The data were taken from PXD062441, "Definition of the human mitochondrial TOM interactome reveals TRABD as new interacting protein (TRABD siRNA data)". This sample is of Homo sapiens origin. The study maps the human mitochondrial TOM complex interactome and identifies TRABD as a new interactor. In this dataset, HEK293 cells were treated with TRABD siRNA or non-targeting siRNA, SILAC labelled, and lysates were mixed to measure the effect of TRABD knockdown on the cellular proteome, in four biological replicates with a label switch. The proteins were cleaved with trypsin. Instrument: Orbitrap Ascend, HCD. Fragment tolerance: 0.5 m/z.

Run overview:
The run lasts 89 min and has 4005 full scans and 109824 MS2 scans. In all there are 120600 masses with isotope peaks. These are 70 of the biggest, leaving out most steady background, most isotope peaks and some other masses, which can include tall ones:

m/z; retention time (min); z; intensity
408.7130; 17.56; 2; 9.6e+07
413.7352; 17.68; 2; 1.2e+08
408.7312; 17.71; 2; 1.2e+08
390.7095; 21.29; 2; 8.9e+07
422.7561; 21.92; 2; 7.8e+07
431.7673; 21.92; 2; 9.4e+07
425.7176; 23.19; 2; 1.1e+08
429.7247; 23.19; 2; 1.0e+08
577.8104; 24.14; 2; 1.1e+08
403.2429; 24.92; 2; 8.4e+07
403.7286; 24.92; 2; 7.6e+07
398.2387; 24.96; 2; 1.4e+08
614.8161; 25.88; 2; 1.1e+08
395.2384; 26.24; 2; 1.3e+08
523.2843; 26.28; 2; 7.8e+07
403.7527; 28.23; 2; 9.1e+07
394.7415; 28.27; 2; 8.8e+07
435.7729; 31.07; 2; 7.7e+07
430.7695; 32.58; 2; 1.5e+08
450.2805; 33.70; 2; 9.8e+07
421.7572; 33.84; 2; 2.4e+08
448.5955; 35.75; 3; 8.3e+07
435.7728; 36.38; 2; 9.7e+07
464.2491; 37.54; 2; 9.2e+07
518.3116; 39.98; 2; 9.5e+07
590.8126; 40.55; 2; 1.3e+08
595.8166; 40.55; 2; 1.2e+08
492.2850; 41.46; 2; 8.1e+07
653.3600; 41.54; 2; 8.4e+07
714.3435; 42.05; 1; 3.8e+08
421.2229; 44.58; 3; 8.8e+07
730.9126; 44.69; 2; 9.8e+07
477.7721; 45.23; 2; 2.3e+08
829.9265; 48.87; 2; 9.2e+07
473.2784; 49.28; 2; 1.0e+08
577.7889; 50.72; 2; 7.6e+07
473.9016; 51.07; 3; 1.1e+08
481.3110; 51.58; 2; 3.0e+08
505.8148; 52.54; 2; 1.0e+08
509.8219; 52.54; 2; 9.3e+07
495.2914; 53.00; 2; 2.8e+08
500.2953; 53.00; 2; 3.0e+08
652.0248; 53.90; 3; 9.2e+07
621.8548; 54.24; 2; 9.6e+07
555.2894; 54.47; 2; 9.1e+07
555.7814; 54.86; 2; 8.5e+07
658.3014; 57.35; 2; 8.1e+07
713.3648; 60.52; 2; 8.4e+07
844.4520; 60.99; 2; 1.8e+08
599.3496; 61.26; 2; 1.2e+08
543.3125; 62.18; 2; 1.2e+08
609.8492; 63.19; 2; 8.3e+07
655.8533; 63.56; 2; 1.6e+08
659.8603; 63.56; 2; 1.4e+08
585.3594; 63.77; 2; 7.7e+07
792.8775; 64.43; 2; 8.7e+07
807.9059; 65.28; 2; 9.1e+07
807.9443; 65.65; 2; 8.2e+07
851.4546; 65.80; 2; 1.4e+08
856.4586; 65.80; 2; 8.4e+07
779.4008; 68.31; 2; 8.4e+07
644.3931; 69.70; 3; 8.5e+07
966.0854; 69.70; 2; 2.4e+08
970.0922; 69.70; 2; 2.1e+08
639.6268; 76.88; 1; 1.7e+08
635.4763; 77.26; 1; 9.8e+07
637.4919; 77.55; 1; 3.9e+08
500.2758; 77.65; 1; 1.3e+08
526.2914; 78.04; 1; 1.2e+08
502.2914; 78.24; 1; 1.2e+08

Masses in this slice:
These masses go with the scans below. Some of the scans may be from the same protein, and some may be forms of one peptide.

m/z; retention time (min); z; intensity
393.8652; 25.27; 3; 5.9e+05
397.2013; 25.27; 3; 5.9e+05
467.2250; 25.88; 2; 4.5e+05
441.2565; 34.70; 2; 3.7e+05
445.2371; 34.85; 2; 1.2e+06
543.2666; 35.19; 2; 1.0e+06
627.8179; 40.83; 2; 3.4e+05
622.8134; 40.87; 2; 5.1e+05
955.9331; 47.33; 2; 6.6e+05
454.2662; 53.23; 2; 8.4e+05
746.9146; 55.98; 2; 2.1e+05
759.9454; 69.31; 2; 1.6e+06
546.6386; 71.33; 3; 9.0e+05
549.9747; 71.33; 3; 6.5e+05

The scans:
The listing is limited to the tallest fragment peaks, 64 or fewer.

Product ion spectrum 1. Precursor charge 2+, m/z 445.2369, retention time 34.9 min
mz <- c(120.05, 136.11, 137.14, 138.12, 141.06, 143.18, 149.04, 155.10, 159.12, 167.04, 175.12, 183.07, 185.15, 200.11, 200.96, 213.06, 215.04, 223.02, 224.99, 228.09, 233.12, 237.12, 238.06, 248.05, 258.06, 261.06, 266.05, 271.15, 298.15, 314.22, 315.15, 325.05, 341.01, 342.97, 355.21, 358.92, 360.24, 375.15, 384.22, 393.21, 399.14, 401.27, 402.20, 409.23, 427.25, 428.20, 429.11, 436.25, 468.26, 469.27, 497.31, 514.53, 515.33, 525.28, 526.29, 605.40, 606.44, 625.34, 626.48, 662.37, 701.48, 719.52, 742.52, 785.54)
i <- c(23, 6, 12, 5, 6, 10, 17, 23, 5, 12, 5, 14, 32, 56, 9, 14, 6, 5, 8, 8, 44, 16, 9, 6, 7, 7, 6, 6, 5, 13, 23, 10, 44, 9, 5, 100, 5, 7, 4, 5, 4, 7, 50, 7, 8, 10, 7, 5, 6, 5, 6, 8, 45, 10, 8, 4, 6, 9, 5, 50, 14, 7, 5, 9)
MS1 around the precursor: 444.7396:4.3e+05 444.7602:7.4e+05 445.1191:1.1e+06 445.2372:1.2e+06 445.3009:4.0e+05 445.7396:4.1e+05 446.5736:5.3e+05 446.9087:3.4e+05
Interpretation: NLFISC(cam)K(+8), confident
Protein: Lamina-associated polypeptide 2, isoform alpha (TMPO, P42166)
Peaks accounted for: y1 (155.10); y2 (315.15); y3 (402.20); y4 (515.33); y5 (662.37); b2 (228.09); b3 (375.15); y1-H2O (137.14); y2-NH3 (298.15); y3-H2O (384.22); y4-H2O (497.31); a2 (200.11); parent-H2O^2 (436.25); F immonium (120.05)

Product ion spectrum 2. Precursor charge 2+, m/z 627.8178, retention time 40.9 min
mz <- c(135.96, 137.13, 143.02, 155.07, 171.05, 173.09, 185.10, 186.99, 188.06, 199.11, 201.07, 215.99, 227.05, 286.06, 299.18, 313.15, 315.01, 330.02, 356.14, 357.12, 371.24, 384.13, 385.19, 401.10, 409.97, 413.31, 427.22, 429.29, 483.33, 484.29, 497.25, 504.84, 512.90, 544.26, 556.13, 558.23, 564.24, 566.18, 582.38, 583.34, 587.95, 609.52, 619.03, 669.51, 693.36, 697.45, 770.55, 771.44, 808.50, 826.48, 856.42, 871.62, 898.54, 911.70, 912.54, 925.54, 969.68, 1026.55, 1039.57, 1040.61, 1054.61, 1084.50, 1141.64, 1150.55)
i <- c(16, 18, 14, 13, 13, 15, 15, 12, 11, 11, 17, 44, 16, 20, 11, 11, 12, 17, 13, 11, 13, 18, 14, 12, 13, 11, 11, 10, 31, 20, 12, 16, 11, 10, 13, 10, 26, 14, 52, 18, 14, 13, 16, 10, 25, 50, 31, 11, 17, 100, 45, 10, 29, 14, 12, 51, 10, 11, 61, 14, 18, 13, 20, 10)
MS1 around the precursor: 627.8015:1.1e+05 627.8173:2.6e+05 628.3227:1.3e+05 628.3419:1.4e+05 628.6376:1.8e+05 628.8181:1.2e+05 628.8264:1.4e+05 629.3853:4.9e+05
Interpretation: NTNVEDVLNAR(+10), confident
Protein: Coiled-coil domain-containing protein 43 (CCDC43, Q96MW1)
Peaks accounted for: y1 (185.10); y4 (483.33); y5 (582.38); y6 (697.45); y7 (826.48); y8 (925.54); y9 (1039.57); b2 (215.99); b3 (330.02); b4 (429.29); b5 (558.23); b2-NH3 (199.11); b3-NH3 (313.15); parent-H2O^2 (619.03); y5 13C (583.34); y9 13C (1040.61)

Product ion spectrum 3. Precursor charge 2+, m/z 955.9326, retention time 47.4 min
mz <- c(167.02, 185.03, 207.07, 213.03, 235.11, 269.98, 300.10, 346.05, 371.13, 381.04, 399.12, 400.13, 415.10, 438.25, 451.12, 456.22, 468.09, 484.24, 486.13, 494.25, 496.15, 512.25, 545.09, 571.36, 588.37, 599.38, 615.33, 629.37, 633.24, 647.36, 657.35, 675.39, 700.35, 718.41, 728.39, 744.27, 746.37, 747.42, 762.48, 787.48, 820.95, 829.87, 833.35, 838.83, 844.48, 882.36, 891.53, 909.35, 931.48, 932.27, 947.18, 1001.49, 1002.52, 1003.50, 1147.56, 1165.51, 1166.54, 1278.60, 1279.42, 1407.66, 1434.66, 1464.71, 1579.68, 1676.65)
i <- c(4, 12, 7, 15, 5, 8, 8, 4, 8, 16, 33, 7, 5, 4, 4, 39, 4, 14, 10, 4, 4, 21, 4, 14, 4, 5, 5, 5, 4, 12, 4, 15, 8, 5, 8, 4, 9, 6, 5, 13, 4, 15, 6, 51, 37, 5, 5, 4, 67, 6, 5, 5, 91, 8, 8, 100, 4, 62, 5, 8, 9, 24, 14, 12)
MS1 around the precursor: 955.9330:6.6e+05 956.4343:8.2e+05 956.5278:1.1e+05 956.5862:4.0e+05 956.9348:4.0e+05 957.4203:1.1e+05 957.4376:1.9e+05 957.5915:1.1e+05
Interpretation: FSPDGELYASGSEDGTLR(+10), confident
Protein: Serine-threonine kinase receptor-associated protein (STRAP, Q9Y3F4)
Peaks accounted for: y1 (185.03); y3 (399.12); y4 (456.22); y5 (571.36); y6 (700.35); y7 (787.48); y8 (844.48); y9 (931.48); y10 (1002.52); y11 (1165.51); y12 (1278.60); y13 (1407.66); y14 (1464.71); y15 (1579.68); y16 (1676.65); y16^2 (838.83); y17^2 (882.36); b2 (235.11); b6 (633.24); b7 (746.37); b8 (909.35); y1-H2O (167.02); y4-H2O (438.25); y11-H2O (1147.56); y16-H2O^2 (829.87); b5-H2O (486.13); b6-H2O (615.33); b7-H2O (728.39); b8-H2O (891.53); a2 (207.07); a7 (718.41); y3 13C (400.13); b7 13C (747.42); y10 13C (1003.50); y11 13C (1166.54); y12 13C (1279.42)

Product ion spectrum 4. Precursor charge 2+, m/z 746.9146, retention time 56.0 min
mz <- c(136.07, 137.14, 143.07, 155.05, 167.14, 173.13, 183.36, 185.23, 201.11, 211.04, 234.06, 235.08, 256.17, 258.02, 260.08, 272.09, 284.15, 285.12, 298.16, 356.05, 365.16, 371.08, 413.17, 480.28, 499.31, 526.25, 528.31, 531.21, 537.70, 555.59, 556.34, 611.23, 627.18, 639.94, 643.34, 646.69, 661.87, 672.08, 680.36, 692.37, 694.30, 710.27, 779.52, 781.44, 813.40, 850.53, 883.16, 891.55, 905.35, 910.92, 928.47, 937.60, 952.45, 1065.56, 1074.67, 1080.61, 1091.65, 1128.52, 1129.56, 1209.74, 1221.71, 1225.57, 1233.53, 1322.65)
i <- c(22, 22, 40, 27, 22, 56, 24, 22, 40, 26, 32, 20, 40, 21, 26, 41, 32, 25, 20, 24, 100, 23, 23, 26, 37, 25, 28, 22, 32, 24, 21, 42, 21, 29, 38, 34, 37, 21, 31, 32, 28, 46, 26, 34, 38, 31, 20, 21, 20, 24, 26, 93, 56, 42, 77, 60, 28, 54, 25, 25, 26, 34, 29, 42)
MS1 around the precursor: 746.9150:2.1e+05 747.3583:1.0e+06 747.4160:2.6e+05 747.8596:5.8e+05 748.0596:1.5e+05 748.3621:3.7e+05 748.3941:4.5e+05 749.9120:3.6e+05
Interpretation: SIAFHSAVSLDPIK(+8), confident
Protein: Serine-threonine kinase receptor-associated protein (STRAP, Q9Y3F4)
Peaks accounted for: y1 (155.05); y3 (365.16); y4 (480.28); y6 (680.36); y7 (779.52); y8 (850.53); y9 (937.60); y10 (1074.67); y10^2 (537.70); y11 (1221.71); y11^2 (611.23); y12^2 (646.69); b2 (201.11); b3 (272.09); b5 (556.34); b6 (643.34); b8 (813.40); b11 (1128.52); b12 (1225.57); a2 (173.13); a5 (528.31); b11 13C (1129.56)

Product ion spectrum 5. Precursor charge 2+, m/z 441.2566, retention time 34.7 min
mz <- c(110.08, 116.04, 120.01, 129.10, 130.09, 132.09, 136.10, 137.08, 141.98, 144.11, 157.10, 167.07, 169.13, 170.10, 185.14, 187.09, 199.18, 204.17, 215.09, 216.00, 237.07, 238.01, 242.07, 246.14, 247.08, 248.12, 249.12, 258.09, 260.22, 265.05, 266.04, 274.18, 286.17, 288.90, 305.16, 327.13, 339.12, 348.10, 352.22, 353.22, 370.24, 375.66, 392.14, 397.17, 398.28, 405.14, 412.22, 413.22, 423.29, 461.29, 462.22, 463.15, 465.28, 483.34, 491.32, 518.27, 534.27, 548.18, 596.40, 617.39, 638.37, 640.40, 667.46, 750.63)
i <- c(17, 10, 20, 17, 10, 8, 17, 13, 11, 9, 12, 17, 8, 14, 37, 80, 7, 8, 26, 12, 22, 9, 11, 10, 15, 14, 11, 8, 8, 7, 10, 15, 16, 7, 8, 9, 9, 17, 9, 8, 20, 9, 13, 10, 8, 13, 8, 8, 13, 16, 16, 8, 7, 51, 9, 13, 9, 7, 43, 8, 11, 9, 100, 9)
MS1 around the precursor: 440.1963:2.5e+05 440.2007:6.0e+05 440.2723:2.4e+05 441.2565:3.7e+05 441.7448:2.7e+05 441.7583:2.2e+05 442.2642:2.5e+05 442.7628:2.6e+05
Interpretation: DVALLQGR(+10), confident
Protein: Melanoma-associated antigen D2 (MAGED2, Q9UNF1)
Peaks accounted for: y1 (185.14); y2 (242.07); y3 (370.24); y4 (483.34); y5 (596.40); y6 (667.46); b2 (215.09); b3 (286.17); b6 (640.40); y3-H2O (352.22); y4-H2O (465.28); a2 (187.09); a3 (258.09)

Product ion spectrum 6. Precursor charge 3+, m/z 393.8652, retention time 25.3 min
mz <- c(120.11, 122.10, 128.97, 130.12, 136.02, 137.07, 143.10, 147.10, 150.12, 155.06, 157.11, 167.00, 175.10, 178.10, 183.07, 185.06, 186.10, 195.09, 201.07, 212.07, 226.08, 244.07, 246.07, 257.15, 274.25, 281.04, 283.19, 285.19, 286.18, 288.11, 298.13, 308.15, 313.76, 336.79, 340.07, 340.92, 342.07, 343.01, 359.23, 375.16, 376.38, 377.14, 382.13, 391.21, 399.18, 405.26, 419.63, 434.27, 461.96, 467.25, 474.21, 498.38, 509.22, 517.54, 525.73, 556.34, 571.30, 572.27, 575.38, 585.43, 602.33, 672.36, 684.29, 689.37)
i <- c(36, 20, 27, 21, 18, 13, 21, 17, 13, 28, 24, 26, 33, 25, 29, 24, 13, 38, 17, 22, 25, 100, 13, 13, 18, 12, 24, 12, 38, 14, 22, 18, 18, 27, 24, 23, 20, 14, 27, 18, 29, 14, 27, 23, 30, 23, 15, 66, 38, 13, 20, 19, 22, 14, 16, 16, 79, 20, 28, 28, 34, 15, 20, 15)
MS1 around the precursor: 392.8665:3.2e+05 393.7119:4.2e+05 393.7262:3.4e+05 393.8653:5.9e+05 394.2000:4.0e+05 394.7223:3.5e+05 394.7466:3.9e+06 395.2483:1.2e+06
Interpretation: GHFGPIHC(cam)VR, confident
Protein: Serine-threonine kinase receptor-associated protein (STRAP, Q9Y3F4)
Peaks accounted for: y1 (175.10); y2 (274.25); y3 (434.27); y4 (571.30); y4^2 (286.18); y5 (684.29); y6^2 (391.21); y7^2 (419.63); b2 (195.09); b4 (399.18); y1-H2O (157.11); y2-NH3 (257.15); F immonium (120.11); y4 13C (572.27)

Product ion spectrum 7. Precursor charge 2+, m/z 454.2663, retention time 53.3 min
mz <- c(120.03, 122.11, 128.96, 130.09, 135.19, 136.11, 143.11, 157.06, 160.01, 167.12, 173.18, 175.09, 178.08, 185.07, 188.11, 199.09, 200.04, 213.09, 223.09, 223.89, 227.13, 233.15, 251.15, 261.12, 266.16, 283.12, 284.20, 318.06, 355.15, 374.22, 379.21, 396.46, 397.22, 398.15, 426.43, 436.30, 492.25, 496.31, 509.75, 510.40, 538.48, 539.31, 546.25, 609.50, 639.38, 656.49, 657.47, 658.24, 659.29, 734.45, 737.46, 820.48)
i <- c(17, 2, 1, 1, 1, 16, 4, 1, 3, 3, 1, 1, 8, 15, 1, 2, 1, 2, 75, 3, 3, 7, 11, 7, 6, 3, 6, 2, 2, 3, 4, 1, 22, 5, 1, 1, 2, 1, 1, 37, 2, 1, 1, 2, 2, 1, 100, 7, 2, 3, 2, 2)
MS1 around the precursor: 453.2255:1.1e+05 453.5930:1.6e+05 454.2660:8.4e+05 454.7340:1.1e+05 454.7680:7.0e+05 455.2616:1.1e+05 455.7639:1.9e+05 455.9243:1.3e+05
Interpretation: SYFLIVR(+10), confident
Protein: Dynamin-1-like protein (DNM1L, O00429)
Peaks accounted for: y1 (185.07); y2 (284.20); y3 (397.22); y4 (510.40); y5 (657.47); y6 (820.48); b2 (251.15); b3 (398.15); y1-H2O (167.12); y2-H2O (266.16); y3-H2O (379.21); y5-H2O (639.38); b2-H2O (233.15); a2 (223.09); F immonium (120.03); Y immonium (136.11)

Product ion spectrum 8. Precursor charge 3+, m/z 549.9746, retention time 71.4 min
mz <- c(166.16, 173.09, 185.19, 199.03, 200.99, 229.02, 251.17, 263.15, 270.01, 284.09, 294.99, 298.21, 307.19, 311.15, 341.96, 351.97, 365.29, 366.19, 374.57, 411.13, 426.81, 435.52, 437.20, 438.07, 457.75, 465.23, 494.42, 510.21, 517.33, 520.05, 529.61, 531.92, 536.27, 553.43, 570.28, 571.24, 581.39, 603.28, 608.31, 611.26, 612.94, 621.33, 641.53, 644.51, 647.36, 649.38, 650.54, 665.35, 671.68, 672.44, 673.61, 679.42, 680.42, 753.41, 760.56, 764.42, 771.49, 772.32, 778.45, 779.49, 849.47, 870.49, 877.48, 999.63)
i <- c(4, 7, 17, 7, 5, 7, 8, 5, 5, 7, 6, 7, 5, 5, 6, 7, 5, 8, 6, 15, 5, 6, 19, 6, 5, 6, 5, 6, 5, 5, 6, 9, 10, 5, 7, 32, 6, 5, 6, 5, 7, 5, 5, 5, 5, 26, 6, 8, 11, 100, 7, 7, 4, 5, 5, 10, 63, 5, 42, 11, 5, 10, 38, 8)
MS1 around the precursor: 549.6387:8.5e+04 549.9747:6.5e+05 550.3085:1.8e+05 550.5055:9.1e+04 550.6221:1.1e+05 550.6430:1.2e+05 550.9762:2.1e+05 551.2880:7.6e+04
Interpretation: LHDAIVEVVTC(cam)LLR(+10), confident
Protein: Dynamin-1-like protein (DNM1L, O00429)
Peaks accounted for: y1 (185.19); y2 (298.21); y3 (411.13); y4 (571.24); y5 (672.44); y6 (771.49); y7 (870.49); y8 (999.63); b2 (251.17); b3 (366.19); b4 (437.20); b6 (649.38); b7 (778.45); b8 (877.48); y6-H2O (753.41); b4 13C (438.07); b6 13C (650.54); y5 13C (673.61); y6 13C (772.32); b7 13C (779.49)

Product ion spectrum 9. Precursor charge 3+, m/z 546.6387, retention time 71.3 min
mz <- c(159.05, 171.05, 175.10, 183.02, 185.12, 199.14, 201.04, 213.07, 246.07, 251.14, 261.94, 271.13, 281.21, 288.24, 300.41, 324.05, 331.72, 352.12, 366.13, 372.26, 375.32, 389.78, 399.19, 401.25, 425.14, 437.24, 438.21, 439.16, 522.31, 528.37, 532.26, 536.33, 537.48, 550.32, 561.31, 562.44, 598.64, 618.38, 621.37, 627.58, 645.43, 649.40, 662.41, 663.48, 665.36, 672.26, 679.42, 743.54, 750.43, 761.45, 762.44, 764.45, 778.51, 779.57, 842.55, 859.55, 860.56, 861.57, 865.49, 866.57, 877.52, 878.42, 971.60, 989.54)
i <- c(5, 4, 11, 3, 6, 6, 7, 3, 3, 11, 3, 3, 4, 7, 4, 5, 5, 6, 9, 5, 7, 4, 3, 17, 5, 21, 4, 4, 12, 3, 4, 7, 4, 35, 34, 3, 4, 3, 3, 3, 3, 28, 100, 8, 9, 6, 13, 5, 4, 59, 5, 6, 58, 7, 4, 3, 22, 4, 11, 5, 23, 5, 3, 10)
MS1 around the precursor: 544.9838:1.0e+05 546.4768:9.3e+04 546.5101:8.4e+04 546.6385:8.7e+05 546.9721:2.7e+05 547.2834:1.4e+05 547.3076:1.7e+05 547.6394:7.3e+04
Against scan 8, the neutral mass is about 10.01 Da lighter. The peaks in common include scan 8's b2, b3, b4, b6, b7 and b8. Moved by the same mass: that scan's y1 to 175.10, y2 to 288.24, y3 to 401.25, y4 to 561.31, y5 to 662.41.
Interpretation: LHDAIVEVVTC(cam)LLR, confident
Protein: Dynamin-1-like protein (DNM1L, O00429)
Peaks accounted for: y1 (175.10); y2 (288.24); y3 (401.25); y4 (561.31); y4^2 (281.21); y5 (662.41); y5^2 (331.72); y6 (761.45); y7 (860.56); y8 (989.54); b2 (251.14); b3 (366.13); b4 (437.24); b5 (550.32); b6 (649.40); b7 (778.51); b7^2 (389.78); b8 (877.52); y6-H2O (743.54); y7-H2O (842.55); y8-H2O (971.60); a5 (522.31); b4 13C (438.21); y4 13C (562.44); y5 13C (663.48); y6 13C (762.44); b7 13C (779.57); y7 13C (861.57); b8 13C (878.42)

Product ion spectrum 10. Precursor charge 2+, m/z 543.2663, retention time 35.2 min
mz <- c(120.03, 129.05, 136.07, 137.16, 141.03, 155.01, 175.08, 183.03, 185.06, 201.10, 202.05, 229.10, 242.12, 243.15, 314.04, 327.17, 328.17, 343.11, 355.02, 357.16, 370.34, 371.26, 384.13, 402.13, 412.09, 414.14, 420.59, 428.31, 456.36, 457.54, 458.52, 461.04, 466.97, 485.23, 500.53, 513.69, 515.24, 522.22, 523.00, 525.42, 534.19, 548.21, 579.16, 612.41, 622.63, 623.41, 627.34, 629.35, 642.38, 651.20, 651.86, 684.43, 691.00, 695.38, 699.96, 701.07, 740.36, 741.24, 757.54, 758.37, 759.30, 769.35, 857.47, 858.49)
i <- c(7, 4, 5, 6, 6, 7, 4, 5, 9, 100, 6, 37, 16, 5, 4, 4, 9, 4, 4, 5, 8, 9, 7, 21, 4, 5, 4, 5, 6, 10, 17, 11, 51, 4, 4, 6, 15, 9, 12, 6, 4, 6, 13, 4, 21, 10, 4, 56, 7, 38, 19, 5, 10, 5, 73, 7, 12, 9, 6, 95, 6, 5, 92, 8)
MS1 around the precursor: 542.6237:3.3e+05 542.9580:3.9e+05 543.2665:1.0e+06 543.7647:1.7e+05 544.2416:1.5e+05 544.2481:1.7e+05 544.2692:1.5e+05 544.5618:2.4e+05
Interpretation: DIVENIC(cam)GR(+10), confident
Protein: Lamina-associated polypeptide 2, isoform alpha (TMPO, P42166)
Peaks accounted for: y1 (185.06); y2 (242.12); y3 (402.13); y4 (515.24); y5 (629.35); y6 (758.37); y7 (857.47); b2 (229.10); b3 (328.17); b6 (684.43); y3-H2O (384.13); y6-H2O (740.36); a2 (201.10); y6 13C (759.30); y7 13C (858.49)

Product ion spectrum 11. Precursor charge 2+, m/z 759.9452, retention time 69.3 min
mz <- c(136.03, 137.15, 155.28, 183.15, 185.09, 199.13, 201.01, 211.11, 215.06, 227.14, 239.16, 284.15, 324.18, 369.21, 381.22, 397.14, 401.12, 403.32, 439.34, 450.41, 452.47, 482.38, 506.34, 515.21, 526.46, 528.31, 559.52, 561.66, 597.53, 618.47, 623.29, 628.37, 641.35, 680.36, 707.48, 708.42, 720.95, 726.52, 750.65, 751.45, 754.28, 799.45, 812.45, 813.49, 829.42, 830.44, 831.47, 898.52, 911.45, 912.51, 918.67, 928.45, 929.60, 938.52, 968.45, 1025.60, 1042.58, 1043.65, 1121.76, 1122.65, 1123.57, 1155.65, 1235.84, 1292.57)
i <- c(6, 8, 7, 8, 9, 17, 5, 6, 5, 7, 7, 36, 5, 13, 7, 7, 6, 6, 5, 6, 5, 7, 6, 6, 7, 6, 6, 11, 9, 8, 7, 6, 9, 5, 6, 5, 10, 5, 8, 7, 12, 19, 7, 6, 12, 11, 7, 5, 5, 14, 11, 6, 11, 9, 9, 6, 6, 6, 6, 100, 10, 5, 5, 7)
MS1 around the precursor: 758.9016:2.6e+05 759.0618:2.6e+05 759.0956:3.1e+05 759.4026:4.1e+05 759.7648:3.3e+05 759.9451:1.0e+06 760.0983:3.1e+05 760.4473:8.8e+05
Interpretation: LGLIPLISDDIVDK(+8), confident
Protein: DNA-directed RNA polymerase II subunit RPB3 (POLR2C, P19387)
Peaks accounted for: y1 (155.28); y3 (369.21); y4 (482.38); y5 (597.53); y7 (799.45); y8 (912.51); y9 (1025.60); y10 (1122.65); y11 (1235.84); y11^2 (618.47); b3 (284.15); y1-H2O (137.15); y10 13C (1123.57)

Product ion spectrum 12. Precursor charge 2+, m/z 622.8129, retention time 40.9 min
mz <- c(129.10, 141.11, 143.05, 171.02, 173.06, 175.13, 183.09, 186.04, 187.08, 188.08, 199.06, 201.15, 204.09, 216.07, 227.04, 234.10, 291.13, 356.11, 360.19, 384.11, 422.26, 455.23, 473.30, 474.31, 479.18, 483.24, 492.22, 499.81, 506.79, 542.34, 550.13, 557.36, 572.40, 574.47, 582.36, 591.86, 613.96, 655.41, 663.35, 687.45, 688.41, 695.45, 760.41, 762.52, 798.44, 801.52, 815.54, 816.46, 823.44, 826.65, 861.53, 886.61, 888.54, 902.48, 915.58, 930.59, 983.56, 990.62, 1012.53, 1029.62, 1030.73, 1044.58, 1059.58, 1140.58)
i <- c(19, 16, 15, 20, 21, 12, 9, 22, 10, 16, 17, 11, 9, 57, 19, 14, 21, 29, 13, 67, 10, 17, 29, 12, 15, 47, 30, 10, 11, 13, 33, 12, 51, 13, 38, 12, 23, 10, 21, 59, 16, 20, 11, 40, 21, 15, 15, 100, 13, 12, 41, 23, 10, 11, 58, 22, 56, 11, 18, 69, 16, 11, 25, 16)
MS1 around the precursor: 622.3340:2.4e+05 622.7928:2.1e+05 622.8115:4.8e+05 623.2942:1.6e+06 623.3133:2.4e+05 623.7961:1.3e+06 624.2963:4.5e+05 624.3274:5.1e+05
Against scan 2, the neutral mass is about 10.01 Da lighter. The peaks in common include that scan's b2. Moved by the same mass: scan 2's y1 to 175.13, y4 to 473.30, y5 to 572.40, y6 to 687.45, y7 to 816.46.
Interpretation: NTNVEDVLNAR, confident
Protein: Coiled-coil domain-containing protein 43 (CCDC43, Q96MW1)
Peaks accounted for: y1 (175.13); y3 (360.19); y4 (473.30); y5 (572.40); y6 (687.45); y7 (816.46); y8 (915.58); y9 (1029.62); b2 (216.07); y4-H2O (455.23); y7-H2O (798.44); y9-NH3 (1012.53); b2-NH3 (199.06); b6-H2O (655.41); a2 (188.08); parent-H2O^2 (613.96); y4 13C (474.31); y6 13C (688.41); y9 13C (1030.73)

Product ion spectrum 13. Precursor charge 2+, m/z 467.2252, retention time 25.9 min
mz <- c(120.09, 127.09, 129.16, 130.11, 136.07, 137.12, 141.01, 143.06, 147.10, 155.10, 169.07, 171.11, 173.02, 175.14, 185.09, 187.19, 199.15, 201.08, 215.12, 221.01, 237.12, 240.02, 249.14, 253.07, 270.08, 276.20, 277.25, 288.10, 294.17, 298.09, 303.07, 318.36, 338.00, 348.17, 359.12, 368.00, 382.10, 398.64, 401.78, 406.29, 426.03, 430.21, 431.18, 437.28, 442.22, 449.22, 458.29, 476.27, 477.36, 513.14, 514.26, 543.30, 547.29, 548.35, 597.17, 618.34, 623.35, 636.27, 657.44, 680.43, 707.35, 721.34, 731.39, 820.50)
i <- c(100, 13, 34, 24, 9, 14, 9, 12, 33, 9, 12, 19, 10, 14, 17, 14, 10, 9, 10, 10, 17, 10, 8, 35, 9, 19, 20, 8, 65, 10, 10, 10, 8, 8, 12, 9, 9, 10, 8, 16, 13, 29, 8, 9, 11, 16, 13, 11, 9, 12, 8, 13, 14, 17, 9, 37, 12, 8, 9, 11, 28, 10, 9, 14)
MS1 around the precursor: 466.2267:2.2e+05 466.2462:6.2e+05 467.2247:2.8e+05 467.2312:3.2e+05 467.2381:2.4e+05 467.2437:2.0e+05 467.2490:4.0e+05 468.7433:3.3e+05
Interpretation: EWAAQYR(+10), probable
Protein: Melanoma-associated antigen D2 (MAGED2, Q9UNF1)
Peaks accounted for: y1 (185.09); y2 (348.17); y3 (476.27); y4 (547.29); y5 (618.34); b2-H2O (298.09); b6-H2O (731.39); a2 (288.10); a3 (359.12); Y immonium (136.07)

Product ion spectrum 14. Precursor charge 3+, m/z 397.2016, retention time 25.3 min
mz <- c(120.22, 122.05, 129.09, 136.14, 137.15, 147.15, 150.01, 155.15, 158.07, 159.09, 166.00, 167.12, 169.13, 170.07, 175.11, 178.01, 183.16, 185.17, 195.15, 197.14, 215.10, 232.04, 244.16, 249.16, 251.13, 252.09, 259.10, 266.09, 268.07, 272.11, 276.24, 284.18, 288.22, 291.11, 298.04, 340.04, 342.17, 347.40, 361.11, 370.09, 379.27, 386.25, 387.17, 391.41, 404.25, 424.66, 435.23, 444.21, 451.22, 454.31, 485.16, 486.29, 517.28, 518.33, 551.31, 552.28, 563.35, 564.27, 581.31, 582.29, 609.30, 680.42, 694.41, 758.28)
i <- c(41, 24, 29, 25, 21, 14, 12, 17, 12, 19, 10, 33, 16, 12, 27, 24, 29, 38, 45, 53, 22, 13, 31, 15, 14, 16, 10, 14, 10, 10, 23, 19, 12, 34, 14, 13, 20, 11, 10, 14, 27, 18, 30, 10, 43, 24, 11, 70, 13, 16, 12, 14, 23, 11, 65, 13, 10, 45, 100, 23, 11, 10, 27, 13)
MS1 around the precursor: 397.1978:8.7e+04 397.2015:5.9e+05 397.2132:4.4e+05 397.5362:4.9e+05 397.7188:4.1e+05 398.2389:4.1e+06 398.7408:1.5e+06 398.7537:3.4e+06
Compared with scan 6, this peptide measures about 10.01 Da heavier. Shared peaks include that scan's b2. Shifted by that mass: scan 6's y1 to 185.17, y2 to 284.18, y3 to 444.21, y4 to 581.31, y5 to 694.41.
Interpretation: GHFGPIHC(cam)VR(+10), confident
Protein: Serine-threonine kinase receptor-associated protein (STRAP, Q9Y3F4)
Peaks accounted for: y1 (185.17); y2 (284.18); y3 (444.21); y4 (581.31); y5 (694.41); y7^2 (424.66); b2 (195.15); b3 (342.17); b6 (609.30); y4-H2O (563.35); y4-NH3 (564.27); a2 or y1-H2O (167.12); parent-H2O^3 (391.41); F immonium (120.22); y4 13C (582.29)

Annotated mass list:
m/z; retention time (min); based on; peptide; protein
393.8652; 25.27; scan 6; GHFGPIHC(cam)VR; STRAP
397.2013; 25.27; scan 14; GHFGPIHC(cam)VR(+10); STRAP
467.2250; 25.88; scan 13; EWAAQYR(+10); MAGED2
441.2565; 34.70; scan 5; DVALLQGR(+10); MAGED2
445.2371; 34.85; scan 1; NLFISC(cam)K(+8); TMPO
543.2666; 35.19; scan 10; DIVENIC(cam)GR(+10); TMPO
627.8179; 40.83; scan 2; NTNVEDVLNAR(+10); CCDC43
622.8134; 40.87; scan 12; NTNVEDVLNAR; CCDC43
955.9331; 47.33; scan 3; FSPDGELYASGSEDGTLR(+10); STRAP
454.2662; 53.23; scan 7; SYFLIVR(+10); DNM1L
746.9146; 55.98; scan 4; SIAFHSAVSLDPIK(+8); STRAP
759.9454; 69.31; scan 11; LGLIPLISDDIVDK(+8); POLR2C
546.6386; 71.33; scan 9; LHDAIVEVVTC(cam)LLR; DNM1L
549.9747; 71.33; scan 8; LHDAIVEVVTC(cam)LLR(+10); DNM1L

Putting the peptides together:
- Scans 1 and 10: 2 peptides of Lamina-associated polypeptide 2, isoform alpha (TMPO, P42166). These scans cover residues 275-281 and 324-332 of its 694 residues.
- Scans 3, 4, 6 and 14: 3 peptides of Serine-threonine kinase receptor-associated protein (STRAP, Q9Y3F4). These scans cover residues 205-218 and 263-290 of its 350 residues.
- Scans 5 and 13: 2 peptides of Melanoma-associated antigen D2 (MAGED2, Q9UNF1). These scans cover residues 275-282 and 470-476 of its 606 residues.
- Scans 7, 8 and 9: 2 peptides of Dynamin-1-like protein (DNM1L, O00429). These scans cover residues 460-473 and 653-659 of its 736 residues.